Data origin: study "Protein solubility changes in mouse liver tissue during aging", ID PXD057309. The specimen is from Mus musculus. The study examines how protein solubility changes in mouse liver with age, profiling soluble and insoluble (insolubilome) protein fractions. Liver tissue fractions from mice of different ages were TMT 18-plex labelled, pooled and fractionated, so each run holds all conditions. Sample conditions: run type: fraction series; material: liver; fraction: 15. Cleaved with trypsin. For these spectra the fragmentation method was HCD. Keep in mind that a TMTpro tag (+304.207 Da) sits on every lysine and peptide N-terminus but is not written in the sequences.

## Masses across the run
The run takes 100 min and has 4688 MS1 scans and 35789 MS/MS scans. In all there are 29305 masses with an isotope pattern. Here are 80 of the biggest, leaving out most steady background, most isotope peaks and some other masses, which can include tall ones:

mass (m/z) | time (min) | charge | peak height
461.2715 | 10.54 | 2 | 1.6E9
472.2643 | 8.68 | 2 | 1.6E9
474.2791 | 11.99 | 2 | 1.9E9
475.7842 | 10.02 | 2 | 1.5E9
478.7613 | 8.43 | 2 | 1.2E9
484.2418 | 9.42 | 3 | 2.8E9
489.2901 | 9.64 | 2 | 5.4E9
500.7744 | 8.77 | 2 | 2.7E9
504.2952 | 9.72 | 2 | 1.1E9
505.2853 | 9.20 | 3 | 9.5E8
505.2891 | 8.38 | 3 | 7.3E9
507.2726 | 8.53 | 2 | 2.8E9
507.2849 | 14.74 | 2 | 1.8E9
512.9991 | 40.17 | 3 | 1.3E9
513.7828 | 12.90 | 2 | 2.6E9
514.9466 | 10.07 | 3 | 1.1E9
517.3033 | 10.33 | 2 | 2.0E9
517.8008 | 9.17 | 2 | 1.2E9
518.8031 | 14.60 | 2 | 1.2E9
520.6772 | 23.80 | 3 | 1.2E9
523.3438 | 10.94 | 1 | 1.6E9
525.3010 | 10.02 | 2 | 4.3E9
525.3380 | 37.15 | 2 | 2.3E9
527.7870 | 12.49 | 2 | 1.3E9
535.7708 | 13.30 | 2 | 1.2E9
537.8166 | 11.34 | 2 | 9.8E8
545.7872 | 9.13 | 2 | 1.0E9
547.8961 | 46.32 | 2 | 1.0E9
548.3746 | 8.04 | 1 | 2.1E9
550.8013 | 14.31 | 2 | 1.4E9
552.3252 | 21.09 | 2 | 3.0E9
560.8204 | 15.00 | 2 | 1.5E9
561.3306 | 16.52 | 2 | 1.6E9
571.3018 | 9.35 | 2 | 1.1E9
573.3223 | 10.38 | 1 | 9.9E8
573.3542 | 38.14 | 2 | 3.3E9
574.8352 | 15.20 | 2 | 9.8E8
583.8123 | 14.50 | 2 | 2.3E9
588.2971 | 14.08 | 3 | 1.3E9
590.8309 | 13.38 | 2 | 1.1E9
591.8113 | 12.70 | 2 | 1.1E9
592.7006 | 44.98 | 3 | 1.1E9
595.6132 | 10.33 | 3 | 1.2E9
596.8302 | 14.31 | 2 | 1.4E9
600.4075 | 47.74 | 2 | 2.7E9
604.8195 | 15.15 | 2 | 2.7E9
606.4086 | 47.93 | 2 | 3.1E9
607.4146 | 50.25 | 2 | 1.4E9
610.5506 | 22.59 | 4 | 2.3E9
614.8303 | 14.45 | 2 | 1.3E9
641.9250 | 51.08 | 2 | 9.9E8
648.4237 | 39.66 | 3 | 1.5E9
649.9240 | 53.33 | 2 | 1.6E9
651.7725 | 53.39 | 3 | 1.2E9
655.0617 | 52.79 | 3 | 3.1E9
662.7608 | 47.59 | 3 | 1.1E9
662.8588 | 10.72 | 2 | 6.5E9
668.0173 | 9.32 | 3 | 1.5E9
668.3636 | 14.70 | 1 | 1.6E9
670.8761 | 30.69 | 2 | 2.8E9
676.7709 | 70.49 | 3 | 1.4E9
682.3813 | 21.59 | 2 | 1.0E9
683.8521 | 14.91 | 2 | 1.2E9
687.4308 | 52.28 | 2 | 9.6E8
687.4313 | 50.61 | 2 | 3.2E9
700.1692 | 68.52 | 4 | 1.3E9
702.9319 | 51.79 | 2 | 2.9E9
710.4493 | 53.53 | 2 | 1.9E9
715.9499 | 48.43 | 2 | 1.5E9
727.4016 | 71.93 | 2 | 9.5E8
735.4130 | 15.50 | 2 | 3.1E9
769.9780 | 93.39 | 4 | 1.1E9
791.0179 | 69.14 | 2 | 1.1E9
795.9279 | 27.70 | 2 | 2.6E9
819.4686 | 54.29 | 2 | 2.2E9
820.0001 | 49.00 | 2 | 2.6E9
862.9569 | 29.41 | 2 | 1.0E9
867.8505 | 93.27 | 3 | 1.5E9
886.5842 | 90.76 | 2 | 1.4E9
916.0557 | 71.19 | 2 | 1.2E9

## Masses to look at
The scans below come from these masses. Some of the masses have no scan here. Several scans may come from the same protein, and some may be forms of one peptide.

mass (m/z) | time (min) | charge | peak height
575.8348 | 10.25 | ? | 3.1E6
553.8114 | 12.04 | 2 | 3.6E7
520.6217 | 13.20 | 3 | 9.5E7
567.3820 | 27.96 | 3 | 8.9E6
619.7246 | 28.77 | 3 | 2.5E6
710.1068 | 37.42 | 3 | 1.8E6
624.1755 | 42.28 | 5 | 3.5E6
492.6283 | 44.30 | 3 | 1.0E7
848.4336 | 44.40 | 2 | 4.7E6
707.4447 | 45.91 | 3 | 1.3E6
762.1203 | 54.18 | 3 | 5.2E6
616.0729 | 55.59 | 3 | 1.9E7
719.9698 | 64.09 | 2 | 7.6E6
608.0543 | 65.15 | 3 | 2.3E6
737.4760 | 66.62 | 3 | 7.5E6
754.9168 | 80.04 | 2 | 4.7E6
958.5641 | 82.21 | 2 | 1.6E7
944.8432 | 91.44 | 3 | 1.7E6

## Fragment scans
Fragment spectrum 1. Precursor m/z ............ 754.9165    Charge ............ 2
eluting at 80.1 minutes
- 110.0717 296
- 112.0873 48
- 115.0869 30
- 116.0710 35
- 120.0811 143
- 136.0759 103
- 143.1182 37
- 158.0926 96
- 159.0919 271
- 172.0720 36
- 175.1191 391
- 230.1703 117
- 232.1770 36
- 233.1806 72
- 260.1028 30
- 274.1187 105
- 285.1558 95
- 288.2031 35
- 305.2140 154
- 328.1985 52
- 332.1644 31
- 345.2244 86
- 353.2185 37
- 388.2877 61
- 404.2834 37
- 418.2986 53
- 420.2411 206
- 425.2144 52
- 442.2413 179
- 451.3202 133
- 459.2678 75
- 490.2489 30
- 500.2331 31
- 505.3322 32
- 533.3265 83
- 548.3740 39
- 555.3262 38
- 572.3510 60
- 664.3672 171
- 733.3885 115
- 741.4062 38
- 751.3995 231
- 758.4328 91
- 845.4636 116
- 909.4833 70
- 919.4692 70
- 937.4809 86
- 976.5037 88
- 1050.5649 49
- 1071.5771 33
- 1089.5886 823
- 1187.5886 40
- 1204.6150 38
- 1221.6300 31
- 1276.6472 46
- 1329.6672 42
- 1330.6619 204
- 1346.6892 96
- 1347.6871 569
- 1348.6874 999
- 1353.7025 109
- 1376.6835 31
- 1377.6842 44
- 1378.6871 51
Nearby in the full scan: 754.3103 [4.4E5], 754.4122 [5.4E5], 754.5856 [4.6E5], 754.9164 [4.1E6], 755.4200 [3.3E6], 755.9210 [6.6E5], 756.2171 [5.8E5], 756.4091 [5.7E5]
Best candidate: DLMSWINGIR (0.99)
From: Spectrin alpha chain, non-erythrocytic 1 (Sptan1, P16546)
Annotated peaks:
y9 1089.5886
y1 175.1191
immonium W 159.0919
b4 751.3995
b1 420.2411
y4-NH3 442.2413
b3 664.3672
tag ion 305.2140
y7 845.4636
b4-H2O 733.3885
int(SW) 274.1187
y1-NH3 158.0926
int(ING) 285.1558
y6 758.4328
y8 976.5037
y3 345.2244
b5 937.4809
b2 533.3265
y4 459.2678
a5 909.4833
b5-H2O 919.4692
y5 572.3510
y3-NH3 328.1985
b6 1050.5649
immonium R-NH3 112.0873
y6-NH3 741.4062
y5-NH3 555.3262
int(NG) 172.0720
y2 288.2031
y9-H2O 1071.5771
a2 505.3322
b8 1221.6300
int(LMS) 332.1644

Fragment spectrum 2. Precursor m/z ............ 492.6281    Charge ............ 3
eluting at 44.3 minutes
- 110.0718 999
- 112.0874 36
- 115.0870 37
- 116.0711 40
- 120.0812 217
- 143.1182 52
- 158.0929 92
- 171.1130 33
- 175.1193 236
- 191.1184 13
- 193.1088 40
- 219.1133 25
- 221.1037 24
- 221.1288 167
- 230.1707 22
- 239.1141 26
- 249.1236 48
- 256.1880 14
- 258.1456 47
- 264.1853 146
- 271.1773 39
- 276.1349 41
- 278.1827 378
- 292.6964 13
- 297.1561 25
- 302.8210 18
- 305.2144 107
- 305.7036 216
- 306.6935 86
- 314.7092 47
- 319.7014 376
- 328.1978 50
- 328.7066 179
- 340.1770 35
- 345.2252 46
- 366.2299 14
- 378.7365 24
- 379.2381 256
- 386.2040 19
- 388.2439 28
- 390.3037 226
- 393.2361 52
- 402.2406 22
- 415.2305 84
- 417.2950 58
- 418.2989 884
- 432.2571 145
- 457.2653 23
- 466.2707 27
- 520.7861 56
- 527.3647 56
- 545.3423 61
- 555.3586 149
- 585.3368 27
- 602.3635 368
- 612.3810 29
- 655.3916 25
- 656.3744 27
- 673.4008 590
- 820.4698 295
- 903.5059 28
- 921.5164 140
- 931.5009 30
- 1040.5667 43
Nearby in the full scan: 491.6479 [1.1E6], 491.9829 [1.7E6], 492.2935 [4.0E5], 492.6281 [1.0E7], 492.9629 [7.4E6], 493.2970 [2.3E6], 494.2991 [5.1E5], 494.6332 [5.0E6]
Best candidate: LHTFAGLSGLR (0.99)
From: Insulin-like growth factor-binding protein complex acid labile subunit (Igfals, P70389)
Annotated peaks:
immonium H 110.0718
b1 418.2989
y7 673.4008
b2++ 278.1827
b3-H2O++ 319.7014
y6 602.3635
y8 820.4698
y1 175.1193
a1 390.3037
immonium F 120.0812
b3++ 328.7066
int(TF-CO) 221.1288
b2 555.3586
y4 432.2571
y9 921.5164
tag ion 305.2144
y1-NH3 158.0929
y4-NH3 415.2305
y5 545.3423
a2 527.3647
y10-H2O++ 520.7861
int(GL-CO) 143.1182
b4-H2O++ 393.2361
y3-NH3 328.1978
int(TF) 249.1236
int(GLS) 258.1456
y3 345.2252
y10-H2O 1040.5667
int(FAG) 276.1349
y2-NH3 271.1773
immonium R-NH3 112.0874
int(GL) 171.1130
y9-H2O 903.5059
y7-NH3 656.3744
y6-NH3 585.3368
b6++ 466.2707
int(HT) 239.1141
y7-H2O 655.3916
int(FA) 219.1133
int(HT-H2O) 221.1037
b6-H2O++ 457.2653
b4++ 402.2406
int(FA-CO) 191.1184

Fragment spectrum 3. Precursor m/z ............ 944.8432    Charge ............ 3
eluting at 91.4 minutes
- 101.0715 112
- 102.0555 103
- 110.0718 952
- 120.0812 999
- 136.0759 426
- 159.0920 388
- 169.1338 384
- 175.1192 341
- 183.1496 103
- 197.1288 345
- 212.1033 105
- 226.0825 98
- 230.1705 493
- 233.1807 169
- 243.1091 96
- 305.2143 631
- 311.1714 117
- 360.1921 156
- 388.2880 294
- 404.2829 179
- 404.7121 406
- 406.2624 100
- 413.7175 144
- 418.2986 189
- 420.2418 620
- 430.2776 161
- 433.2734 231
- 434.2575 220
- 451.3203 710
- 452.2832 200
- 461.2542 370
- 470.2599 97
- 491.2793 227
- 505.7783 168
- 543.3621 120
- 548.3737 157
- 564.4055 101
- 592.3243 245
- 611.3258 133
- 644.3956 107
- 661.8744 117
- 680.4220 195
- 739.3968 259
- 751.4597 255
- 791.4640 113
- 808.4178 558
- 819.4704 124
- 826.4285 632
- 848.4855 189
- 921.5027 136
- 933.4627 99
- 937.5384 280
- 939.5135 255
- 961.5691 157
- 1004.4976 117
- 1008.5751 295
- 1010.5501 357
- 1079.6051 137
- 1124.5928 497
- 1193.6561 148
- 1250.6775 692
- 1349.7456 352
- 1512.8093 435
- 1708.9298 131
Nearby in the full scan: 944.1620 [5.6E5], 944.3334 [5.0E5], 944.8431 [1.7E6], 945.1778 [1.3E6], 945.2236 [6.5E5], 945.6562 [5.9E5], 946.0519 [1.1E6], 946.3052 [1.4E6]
Best candidate: DATFSIANPVYVGNAAWAHILAAR (0.99)
From: Hydroxy-delta-5-steroid dehydrogenase, 3 beta- and steroid delta-isomerase 9 (Hsd3b9, E9Q007)
Annotated peaks:
immonium F 120.0812
immonium H 110.0718
y12 1250.6775
b5 826.4285
tag ion 305.2143
b1 420.2418
b5-H2O 808.4178
b8 1124.5928
y14 1512.8093
immonium Y 136.0759
immonium W 159.0920
int(PV-CO) 169.1338
b7 1010.5501
y13 1349.7456
int(PV) 197.1288
y1 175.1192
y9 1008.5751
y8 937.5384
b4 739.3968
y7 751.4597
b6 939.5135
b3 592.3243
b2 491.2793
y6 680.4220
y4 430.2776
int(PVY) 360.1921
y11 1193.6561
y10 1079.6051
b6-H2O 921.5027
y16 1708.9298
y5 543.3621
int(NPV) 311.1714
int(NP) 212.1033
int(GNA) 243.1091

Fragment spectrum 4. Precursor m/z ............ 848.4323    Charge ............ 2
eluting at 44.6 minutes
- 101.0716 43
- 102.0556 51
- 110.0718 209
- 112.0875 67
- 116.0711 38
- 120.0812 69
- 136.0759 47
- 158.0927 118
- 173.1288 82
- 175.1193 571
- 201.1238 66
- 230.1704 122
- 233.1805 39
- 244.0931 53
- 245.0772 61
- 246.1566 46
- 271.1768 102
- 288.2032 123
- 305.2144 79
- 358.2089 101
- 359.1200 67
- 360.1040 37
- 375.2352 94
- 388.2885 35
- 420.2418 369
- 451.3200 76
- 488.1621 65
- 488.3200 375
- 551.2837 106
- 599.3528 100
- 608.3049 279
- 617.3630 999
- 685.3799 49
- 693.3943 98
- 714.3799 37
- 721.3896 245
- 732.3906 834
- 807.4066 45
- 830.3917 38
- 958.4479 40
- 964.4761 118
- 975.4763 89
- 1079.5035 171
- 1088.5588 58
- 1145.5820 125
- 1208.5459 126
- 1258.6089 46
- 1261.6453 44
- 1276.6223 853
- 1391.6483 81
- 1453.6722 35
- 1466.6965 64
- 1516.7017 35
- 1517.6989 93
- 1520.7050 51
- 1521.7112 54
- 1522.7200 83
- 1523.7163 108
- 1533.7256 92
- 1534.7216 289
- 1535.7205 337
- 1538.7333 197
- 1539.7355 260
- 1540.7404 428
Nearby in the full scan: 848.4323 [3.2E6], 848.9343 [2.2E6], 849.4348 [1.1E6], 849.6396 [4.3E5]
Best candidate: DMGIQDDELSLR (0.99)
From: Ubiquitin-like protein 7 (Ubl7, Q91W67)
Annotated peaks:
y5 617.3630
y11 1276.6223
y6 732.3906
y1 175.1193
y4 488.3200
b1 420.2418
b3 608.3049
b4 721.3896
b7 1079.5035
b8 1208.5459
y10 1145.5820
y2 288.2032
y1-NH3 158.0927
b6 964.4761
b2 551.2837
y2-NH3 271.1768
y3-NH3 358.2089
y5-H2O 599.3528
a4 693.3943
y3 375.2352
y8 975.4763
int(LS-CO) 173.1288
tag ion 305.2144
immonium R-NH3 112.0875
int(QDD) 359.1200
int(LS) 201.1238
int(QDDE) 488.1621
int(DE) 245.0772
y9 1088.5588
int(QD) 244.0931
immonium E 102.0556
y11-H2O 1258.6089
immonium Q 101.0716
y8-NH3 958.4479
y7-NH3 830.3917
y6-H2O 714.3799
int(DDE) 360.1040

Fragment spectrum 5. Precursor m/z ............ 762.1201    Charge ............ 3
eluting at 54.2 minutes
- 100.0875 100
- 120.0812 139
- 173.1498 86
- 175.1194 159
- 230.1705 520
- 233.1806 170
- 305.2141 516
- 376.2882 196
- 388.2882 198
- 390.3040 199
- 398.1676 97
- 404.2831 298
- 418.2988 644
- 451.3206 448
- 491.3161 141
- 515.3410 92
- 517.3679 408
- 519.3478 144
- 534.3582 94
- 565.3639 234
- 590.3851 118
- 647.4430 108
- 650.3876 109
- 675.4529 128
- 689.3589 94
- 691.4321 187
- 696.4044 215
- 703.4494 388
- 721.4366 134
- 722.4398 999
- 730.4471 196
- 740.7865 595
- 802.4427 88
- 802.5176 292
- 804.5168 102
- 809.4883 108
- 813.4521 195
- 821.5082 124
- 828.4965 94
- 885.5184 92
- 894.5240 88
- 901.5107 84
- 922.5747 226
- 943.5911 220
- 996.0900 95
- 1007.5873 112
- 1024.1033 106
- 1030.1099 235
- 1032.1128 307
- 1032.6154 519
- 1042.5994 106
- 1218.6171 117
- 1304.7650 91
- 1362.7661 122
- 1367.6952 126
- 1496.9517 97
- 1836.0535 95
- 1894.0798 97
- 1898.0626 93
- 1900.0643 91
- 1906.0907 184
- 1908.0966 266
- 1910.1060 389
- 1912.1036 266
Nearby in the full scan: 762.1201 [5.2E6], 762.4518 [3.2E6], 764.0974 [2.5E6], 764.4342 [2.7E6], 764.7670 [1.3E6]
Best candidate: VSVTIRPGM(+15.99)TLLMNK (0.98)
From: D-dopachrome decarboxylase (Ddt, O35215)
Annotated peaks:
prec-CH4SO+++ 740.7865
tag ion 305.2141
y1 451.3206
b1 404.2831
y2 565.3639
y5 922.5747
b6-NH3 943.5911
y3 696.4044
a1 376.2882
b4 691.4321
b2 491.3161
b10 1362.7661
b3 590.3851
y4 809.4883
b5 804.5168

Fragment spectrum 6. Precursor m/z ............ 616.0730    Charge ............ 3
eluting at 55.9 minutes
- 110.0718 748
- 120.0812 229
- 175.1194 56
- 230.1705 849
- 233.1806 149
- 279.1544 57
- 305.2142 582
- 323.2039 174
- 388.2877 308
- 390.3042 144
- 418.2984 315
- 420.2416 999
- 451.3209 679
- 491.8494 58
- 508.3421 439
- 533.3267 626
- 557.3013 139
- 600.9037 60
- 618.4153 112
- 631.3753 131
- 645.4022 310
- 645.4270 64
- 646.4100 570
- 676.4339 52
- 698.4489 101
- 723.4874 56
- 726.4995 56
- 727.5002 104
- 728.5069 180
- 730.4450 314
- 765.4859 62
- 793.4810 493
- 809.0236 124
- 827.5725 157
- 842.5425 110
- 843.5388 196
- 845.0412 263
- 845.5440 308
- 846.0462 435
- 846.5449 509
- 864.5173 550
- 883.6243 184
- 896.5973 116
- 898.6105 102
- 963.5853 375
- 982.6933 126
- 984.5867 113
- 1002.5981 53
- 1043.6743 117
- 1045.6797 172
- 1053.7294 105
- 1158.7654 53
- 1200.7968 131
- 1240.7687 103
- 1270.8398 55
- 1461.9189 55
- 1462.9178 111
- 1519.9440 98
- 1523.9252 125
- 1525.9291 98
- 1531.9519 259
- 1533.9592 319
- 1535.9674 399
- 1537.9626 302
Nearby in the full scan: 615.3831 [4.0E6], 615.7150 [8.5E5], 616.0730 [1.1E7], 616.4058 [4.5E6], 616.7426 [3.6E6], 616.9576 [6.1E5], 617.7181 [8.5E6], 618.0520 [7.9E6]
Best candidate: DIIFAVKK (0.99)
From: Pyruvate dehydrogenase E1 component subunit beta, mitochondrial (Pdhb, Q9D051)
Annotated peaks:
b1 420.2416
y1 451.3209
b2 533.3267
tag ion 305.2142
b3 646.4100
b5 864.5173
b4 793.4810
b6 963.5853
immonium F 120.0812
y2 883.6243
y5 1200.7968
y3 982.6933
a3 618.4153
y4 1053.7294
b7++ 698.4489
a4 765.4859
y5++ 600.9037
y3++ 491.8494

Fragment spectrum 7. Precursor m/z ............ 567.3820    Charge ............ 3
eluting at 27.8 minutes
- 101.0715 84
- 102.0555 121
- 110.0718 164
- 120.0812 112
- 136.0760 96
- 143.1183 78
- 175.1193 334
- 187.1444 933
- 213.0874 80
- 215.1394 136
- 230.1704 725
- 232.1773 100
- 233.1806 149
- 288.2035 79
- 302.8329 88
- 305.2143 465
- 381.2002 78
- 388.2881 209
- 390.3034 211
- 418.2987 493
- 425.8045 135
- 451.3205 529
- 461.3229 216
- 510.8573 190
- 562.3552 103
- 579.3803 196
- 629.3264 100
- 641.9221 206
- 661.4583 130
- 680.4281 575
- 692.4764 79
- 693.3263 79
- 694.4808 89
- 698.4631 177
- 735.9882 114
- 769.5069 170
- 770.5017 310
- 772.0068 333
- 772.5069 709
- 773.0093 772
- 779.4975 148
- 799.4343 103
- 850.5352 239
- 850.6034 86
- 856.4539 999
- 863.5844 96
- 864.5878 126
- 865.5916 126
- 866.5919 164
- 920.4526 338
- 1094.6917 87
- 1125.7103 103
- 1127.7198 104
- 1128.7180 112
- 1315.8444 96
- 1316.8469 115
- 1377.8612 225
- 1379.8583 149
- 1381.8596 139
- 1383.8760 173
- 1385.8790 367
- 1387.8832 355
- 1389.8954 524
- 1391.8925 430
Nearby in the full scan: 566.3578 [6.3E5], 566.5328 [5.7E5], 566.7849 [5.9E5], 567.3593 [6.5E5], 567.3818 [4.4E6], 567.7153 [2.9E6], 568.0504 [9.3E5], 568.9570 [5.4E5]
Best candidate: IKAVTQK (0.95)
From: Spectrin alpha chain, non-erythrocytic 1 (Sptan1, P16546)
Annotated peaks:
y3 680.4281
y1 451.3205
b1 418.2987
tag ion 305.2143
y5 850.5352
b3++ 461.3229
a1 390.3034
y6++ 641.9221
y2 579.3803
b4++ 510.8573
y4 779.4975
b2++ 425.8045
y2-NH3 562.3552
b2 850.6034
immonium Q 101.0715

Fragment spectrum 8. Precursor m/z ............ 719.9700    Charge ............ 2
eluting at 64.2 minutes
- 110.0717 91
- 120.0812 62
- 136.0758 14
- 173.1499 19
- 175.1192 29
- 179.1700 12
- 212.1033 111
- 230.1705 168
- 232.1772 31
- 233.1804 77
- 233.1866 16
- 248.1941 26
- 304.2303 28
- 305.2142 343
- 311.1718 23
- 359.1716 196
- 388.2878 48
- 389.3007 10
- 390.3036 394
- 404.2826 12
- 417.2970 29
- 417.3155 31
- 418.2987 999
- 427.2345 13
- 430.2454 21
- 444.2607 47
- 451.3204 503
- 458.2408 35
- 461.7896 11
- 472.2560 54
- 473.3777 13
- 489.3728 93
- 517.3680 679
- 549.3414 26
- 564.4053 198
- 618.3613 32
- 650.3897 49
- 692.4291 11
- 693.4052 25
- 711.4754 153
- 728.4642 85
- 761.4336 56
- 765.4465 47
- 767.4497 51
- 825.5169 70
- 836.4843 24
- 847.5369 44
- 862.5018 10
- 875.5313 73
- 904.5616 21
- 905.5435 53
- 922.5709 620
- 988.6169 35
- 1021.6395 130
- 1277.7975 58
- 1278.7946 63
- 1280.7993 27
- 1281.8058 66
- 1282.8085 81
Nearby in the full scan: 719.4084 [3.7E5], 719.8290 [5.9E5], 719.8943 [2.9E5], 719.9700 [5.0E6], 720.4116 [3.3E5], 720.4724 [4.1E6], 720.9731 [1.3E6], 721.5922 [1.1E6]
Best candidate: IVPNFIK (0.99)
From: LanC-like protein 2 (Lancl2, Q9JJK2)
Annotated peaks:
b1 418.2987
b2 517.3680
y5 922.5709
y1 451.3204
a1 390.3036
tag ion 305.2142
y2 564.4053
int(PNF) 359.1716
y3 711.4754
y6 1021.6395
int(PN) 212.1033
a2 489.3728
b4 728.4642
b5 875.5313
y4 825.5169
immonium F 120.0812
int(PNFI) 472.2560
y5-NH3 905.5435
a5 847.5369
int(VPNF) 458.2408
b6 988.6169
int(VPN) 311.1718
y5++ 461.7896

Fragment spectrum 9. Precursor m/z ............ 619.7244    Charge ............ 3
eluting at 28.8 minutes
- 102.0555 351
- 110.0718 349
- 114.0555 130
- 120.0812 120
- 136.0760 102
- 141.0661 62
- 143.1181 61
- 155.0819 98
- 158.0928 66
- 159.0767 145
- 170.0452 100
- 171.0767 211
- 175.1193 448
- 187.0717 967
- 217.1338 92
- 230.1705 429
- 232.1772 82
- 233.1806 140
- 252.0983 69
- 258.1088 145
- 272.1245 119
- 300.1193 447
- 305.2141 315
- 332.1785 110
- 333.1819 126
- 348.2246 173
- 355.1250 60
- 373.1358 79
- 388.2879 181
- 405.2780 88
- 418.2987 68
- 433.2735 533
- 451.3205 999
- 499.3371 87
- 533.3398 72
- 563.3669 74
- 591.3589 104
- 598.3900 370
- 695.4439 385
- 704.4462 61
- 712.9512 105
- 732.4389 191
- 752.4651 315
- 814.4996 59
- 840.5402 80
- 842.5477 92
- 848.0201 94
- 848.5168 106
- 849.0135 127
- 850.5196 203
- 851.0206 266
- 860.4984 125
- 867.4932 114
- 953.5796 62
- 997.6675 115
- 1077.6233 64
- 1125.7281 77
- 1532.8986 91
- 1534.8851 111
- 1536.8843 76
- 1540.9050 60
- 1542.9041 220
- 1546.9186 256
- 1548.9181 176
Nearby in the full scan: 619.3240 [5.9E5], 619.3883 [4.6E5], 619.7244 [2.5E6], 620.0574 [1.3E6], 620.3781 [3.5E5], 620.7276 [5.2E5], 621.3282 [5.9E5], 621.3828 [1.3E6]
Best candidate: QWIQGGKK (0.98)
From: Endoplasmic reticulum mannosyl-oligosaccharide 1,2-alpha-mannosidase (Man1b1, A2AJ15)
Annotated peaks:
y1 451.3205
b1 433.2735
tag ion 305.2141
b3 732.4389
b4 860.4984
y4 997.6675
y7++ 712.9512
a2 591.3589
a1 405.2780
y4++ 499.3371
y5 1125.7281
y5++ 563.3669
a3 704.4462

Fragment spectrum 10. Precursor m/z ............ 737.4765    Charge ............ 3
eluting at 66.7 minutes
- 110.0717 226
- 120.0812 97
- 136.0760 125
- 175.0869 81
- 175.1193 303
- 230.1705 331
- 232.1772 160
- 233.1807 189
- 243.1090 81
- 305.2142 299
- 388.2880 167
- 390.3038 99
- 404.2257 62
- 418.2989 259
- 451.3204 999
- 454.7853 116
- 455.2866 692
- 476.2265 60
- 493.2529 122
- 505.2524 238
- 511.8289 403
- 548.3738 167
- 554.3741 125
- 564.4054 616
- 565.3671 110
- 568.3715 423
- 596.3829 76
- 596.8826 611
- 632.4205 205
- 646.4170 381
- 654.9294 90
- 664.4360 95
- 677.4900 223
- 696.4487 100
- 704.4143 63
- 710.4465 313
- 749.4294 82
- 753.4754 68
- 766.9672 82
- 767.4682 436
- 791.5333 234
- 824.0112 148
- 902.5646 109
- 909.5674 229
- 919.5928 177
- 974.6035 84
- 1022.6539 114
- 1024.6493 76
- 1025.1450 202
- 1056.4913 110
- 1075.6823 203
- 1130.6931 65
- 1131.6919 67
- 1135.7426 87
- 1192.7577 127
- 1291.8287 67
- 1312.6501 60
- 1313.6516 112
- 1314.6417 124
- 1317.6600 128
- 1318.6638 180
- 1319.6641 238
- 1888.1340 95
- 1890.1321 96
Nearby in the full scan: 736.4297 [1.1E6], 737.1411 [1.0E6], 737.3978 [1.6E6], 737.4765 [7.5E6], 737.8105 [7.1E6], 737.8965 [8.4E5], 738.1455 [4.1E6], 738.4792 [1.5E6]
Best candidate: GKDLIGVQNLLK (0.99)
From: Spectrin alpha chain, non-erythrocytic 1 (Sptan1, P16546)
Annotated peaks:
y1 451.3204
b3++ 455.2866
y2 564.4054
b6++ 596.8826
b9++ 767.4682
b5++ 568.3715
b4++ 511.8289
b7++ 646.4170
b8++ 710.4465
tag ion 305.2142
y4 791.5333
b3 909.5674
y3 677.4900
y7 1075.6823
y5 919.5928
b10++ 824.0112
b6 1192.7577
b4 1022.6539
y5-NH3 902.5646
b5 1135.7426
int(QN) 243.1090
b7 1291.8287

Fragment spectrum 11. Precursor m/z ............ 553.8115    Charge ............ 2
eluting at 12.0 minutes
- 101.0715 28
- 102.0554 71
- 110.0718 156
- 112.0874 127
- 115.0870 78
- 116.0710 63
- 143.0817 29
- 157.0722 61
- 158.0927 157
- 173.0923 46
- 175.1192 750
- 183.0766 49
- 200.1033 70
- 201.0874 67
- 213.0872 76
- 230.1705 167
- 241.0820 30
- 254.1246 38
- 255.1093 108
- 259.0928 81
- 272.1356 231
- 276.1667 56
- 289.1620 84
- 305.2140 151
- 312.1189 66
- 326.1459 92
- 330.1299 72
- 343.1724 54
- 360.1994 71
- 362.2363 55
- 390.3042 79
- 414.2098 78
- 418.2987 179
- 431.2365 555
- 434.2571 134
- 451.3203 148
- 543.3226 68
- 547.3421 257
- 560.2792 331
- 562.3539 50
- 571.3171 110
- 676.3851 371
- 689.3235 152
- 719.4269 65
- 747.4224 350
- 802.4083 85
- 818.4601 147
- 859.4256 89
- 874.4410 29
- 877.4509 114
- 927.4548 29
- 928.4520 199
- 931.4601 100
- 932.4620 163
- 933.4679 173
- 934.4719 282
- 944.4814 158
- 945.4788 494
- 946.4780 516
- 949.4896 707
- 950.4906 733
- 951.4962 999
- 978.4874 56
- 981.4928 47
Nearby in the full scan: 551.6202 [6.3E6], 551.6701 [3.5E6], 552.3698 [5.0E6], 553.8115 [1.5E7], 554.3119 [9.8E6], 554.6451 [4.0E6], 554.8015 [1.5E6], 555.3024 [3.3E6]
Best candidate: LEEAANR (0.99)
From: Tubulin-specific chaperone C (Tbcc, Q8VCN9)
Annotated peaks:
y1 175.1192
y4 431.2365
b3 676.3851
b4 747.4224
y5 560.2792
b2 547.3421
y2-NH3 272.1356
b1 418.2987
y1-NH3 158.0927
y6 689.3235
tag ion 305.2140
b5 818.4601
immonium R-NH3 112.0874
y2 289.1620
a1 390.3042
y4-NH3 414.2098
int(EEA) 330.1299
immonium E 102.0554
y3 360.1994
int(EEA-H2O) 312.1189
a4 719.4269
y3-NH3 343.1724

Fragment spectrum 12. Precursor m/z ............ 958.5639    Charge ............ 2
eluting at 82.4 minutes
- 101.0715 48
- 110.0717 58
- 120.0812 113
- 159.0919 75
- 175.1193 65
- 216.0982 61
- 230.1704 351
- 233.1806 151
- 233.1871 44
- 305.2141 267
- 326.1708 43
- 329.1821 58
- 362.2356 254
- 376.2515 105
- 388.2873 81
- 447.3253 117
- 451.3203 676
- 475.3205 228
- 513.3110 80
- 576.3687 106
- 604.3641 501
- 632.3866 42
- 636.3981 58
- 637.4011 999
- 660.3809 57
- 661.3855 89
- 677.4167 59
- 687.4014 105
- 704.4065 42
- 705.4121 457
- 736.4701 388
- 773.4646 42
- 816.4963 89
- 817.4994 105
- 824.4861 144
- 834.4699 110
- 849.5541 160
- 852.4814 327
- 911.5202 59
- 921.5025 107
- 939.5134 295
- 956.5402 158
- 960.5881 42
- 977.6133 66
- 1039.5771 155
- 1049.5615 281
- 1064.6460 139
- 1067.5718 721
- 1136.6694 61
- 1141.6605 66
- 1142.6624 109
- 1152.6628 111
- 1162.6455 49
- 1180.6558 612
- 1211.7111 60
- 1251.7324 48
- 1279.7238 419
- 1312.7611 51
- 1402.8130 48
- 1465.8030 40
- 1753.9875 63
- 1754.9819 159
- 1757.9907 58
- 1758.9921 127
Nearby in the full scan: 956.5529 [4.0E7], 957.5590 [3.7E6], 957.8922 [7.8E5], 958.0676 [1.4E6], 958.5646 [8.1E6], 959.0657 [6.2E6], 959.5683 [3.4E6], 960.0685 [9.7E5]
Best candidate: GLETFSQLVWK (0.99)
From: Beta-hexosaminidase subunit alpha (Hexa, P29416)
Annotated peaks:
y2 637.4011
b7 1067.5718
y1 451.3203
b8 1180.6558
b3 604.3641
b4 705.4121
b9 1279.7238
y3 736.4701
b5 852.4814
b6 939.5134
b7-H2O 1049.5615
tag ion 305.2141
b1 362.2356
b2 475.3205
y4 849.5541
a7 1039.5771
a5 824.4861
y6 1064.6460
a2 447.3253
immonium F 120.0812
a8 1152.6628
b5-H2O 834.4699
b6-H2O 921.5025
a3 576.3687
b4-H2O 687.4014
immonium W 159.0919
y5 977.6133
int(SQ) 216.0982
y7 1211.7111
a6 911.5202
a4 677.4167
int(SQL) 329.1821
y8 1312.7611
b8-H2O 1162.6455
immonium Q 101.0715
a9 1251.7324
y5-NH3 960.5881
b10 1465.8030

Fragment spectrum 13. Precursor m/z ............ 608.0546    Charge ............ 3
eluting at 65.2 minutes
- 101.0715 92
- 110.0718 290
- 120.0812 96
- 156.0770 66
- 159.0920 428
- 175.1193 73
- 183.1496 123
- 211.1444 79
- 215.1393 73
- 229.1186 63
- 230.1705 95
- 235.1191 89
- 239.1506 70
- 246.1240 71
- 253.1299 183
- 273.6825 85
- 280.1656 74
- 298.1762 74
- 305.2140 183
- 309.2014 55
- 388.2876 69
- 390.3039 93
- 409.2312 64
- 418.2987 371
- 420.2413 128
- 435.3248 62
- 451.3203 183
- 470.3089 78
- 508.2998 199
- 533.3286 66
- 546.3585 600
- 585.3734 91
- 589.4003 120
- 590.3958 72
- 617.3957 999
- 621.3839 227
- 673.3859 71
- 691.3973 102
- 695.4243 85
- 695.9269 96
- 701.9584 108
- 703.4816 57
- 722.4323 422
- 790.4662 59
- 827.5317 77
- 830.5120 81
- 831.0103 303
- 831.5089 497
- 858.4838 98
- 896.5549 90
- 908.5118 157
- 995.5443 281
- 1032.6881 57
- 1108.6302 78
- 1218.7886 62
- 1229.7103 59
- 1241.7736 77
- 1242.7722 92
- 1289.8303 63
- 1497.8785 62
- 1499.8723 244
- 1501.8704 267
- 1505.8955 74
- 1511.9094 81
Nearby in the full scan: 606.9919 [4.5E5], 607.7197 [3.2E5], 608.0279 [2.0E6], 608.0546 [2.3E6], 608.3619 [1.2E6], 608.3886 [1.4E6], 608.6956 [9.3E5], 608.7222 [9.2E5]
Best candidate: DLASVQALLRK (0.90)
From: Spectrin alpha chain, non-erythrocytic 1 (Sptan1, P16546)
Annotated peaks:
y1 451.3203
tag ion 305.2140
b1 420.2413
y10++ 701.9584
b4 691.3973
immonium Q 101.0715
y2-NH3 590.3958
b4-H2O 673.3859
b2 533.3286
y9 1289.8303
y8 1218.7886
b5 790.4662
y6 1032.6881
y3-NH3 703.4816

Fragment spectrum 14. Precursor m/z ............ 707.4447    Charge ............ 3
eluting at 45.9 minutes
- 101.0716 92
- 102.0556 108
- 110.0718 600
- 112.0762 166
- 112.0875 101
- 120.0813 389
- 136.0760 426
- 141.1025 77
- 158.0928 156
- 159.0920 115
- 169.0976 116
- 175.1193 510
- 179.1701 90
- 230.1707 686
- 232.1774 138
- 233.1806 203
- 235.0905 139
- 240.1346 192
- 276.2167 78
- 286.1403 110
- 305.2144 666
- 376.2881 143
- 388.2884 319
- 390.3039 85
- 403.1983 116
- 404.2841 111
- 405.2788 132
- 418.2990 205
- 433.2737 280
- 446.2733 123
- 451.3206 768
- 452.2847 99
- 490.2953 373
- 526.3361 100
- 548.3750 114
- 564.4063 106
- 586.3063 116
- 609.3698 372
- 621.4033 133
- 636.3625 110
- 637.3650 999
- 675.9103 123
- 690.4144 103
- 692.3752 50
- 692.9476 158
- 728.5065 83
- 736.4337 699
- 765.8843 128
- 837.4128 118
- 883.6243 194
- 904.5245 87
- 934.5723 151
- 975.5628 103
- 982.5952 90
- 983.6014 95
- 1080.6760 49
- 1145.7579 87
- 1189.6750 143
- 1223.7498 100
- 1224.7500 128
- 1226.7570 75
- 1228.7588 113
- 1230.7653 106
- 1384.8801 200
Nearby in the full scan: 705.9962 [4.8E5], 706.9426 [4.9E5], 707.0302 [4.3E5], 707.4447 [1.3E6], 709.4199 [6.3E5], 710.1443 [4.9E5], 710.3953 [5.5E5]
Best candidate: QGFVPAAYVKK (0.99)
From: Spectrin alpha chain, non-erythrocytic 1 (Sptan1, P16546)
Annotated peaks:
b3 637.3650
y1 451.3206
b4 736.4337
tag ion 305.2144
immonium Y 136.0760
immonium F 120.0813
b2 490.2953
a3 609.3698
b1 433.2737
y7 1384.8801
y2 883.6243
int(PAA) 240.1346
y7++ 692.9476
int(PAAYVK) 934.5723
a1 405.2788
int(PA) 169.0976
int(PAAY) 403.1983
b7 975.5628
immonium Q 101.0716
b6 904.5245
y4 1145.7579
int(PA-CO) 141.1025

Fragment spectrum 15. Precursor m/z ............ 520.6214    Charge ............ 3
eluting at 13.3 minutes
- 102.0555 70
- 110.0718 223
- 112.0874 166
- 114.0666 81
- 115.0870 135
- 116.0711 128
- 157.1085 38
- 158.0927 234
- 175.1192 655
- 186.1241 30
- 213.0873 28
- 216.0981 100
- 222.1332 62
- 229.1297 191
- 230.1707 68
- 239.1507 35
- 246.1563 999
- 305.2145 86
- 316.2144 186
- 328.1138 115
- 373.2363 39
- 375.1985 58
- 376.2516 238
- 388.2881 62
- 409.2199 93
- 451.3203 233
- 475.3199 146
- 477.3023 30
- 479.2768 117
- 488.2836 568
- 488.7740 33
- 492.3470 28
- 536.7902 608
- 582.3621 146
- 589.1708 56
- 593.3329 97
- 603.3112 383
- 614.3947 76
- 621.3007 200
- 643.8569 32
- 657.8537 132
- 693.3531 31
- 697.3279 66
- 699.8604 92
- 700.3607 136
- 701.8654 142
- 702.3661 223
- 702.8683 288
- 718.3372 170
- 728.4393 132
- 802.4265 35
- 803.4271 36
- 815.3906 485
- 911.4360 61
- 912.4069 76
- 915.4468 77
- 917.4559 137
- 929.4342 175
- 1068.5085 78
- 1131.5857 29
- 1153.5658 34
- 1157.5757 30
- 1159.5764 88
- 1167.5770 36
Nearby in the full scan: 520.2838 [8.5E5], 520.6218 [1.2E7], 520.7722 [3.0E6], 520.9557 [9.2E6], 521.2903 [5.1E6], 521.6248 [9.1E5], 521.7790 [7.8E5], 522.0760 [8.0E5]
Best candidate: AVRNPDDLEAR (0.99)
From: Hydroxyacid-oxoacid transhydrogenase, mitochondrial (Adhfe1, Q8R0N6)
Annotated peaks:
y2 246.1563
y1 175.1192
b7++ 536.7902
y4 488.2836
y7 815.3906
y5 603.3112
b1 376.2516
y1-NH3 158.0927
y2-NH3 229.1297
b3++ 316.2144
y8 929.4342
y6 718.3372
immonium R-NH3 112.0874
b2 475.3199
b9++ 657.8537
b4-NH3 728.4393
b6++ 479.2768
int(PDD) 328.1138
b8++ 593.3329
tag ion 305.2145
y9-NH3 1068.5085
y8-NH3 912.4069
b3-NH3 614.3947
immonium E 102.0555
y3 375.1985
b4++ 373.2363
y1-H2O 157.1085
y10-NH3 1167.5770
int(PD) 213.0873

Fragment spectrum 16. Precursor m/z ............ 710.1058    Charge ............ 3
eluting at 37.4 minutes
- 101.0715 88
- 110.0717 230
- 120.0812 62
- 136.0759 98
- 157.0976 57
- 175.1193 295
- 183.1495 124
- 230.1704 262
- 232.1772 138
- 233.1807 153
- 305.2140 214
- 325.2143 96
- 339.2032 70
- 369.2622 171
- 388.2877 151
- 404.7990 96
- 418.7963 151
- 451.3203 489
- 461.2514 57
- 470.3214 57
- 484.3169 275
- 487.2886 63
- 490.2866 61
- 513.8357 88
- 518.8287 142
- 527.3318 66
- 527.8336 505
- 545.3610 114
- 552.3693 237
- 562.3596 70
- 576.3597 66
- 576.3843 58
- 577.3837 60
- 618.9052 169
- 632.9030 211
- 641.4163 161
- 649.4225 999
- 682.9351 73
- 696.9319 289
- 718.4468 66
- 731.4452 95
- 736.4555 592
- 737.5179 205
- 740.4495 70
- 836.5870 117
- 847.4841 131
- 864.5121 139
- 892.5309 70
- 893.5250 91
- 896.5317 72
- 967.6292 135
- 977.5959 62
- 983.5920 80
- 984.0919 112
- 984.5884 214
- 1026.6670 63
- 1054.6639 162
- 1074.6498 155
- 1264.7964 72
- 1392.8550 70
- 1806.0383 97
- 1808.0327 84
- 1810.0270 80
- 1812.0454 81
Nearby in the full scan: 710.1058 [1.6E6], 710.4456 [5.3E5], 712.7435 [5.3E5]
Best candidate: KVMSPLQSPTK (0.99)
From: Pleckstrin homology domain-containing family A member 7 (Plekha7, Q3UIL6)
Annotated peaks:
y3 649.4225
y4 736.4555
b4++ 527.8336
y1 451.3203
b7++ 696.9319
b3++ 484.3169
y2 552.3693
tag ion 305.2140
b6++ 632.9030
b1 737.5179
b1++ 369.2622
b4 1054.6639
y7 1074.6498
b2++ 418.7963
b4-H2O++ 518.8287
y5 864.5121
b3 967.6292
y5-NH3 847.4841
b2 836.5870
y3++ 325.2143
b8-H2O++ 731.4452
immonium Q 101.0715
b6 1264.7964
int(PLQ) 339.2032
b8++ 740.4495
b7 1392.8550
y4-H2O 718.4468
b5++ 576.3597
a4 1026.6670
y6 977.5959

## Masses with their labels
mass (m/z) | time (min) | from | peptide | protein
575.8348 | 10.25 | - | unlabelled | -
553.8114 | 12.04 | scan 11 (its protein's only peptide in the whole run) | LEEAANR | Tbcc (rests on one peptide)
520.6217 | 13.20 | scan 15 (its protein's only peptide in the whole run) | AVRNPDDLEAR | Adhfe1 (rests on one peptide)
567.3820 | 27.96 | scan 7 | IKAVTQK | Sptan1
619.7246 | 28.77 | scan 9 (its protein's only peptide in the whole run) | QWIQGGKK | Man1b1 (rests on one peptide)
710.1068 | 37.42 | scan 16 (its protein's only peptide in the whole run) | KVMSPLQSPTK | Plekha7 (rests on one peptide)
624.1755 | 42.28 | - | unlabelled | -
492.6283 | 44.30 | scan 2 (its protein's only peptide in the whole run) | LHTFAGLSGLR | Igfals (rests on one peptide)
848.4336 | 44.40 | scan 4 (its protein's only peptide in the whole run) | DMGIQDDELSLR | Ubl7 (rests on one peptide)
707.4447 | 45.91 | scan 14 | QGFVPAAYVKK | Sptan1
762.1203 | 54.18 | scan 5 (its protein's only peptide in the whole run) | VSVTIRPGM(+15.99)TLLMNK | Ddt (rests on one peptide)
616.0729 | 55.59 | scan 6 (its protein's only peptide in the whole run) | DIIFAVKK | Pdhb (rests on one peptide)
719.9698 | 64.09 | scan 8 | IVPNFIK | Lancl2
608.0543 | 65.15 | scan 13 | DLASVQALLRK | Sptan1
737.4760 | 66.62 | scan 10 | GKDLIGVQNLLK | Sptan1
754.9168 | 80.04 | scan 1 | DLMSWINGIR | Sptan1
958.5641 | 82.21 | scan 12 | GLETFSQLVWK | Hexa
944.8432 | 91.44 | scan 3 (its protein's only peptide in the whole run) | DATFSIANPVYVGNAAWAHILAAR | Hsd3b9 (rests on one peptide)

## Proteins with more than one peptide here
- Scans 1, 7, 10, 13 and 14: 5 peptides of Spectrin alpha chain, non-erythrocytic 1 (Sptan1, P16546). These scans cover residues 286-296, 813-824, 840-846, 1013-1023 and 1350-1359 of its 2472 residues.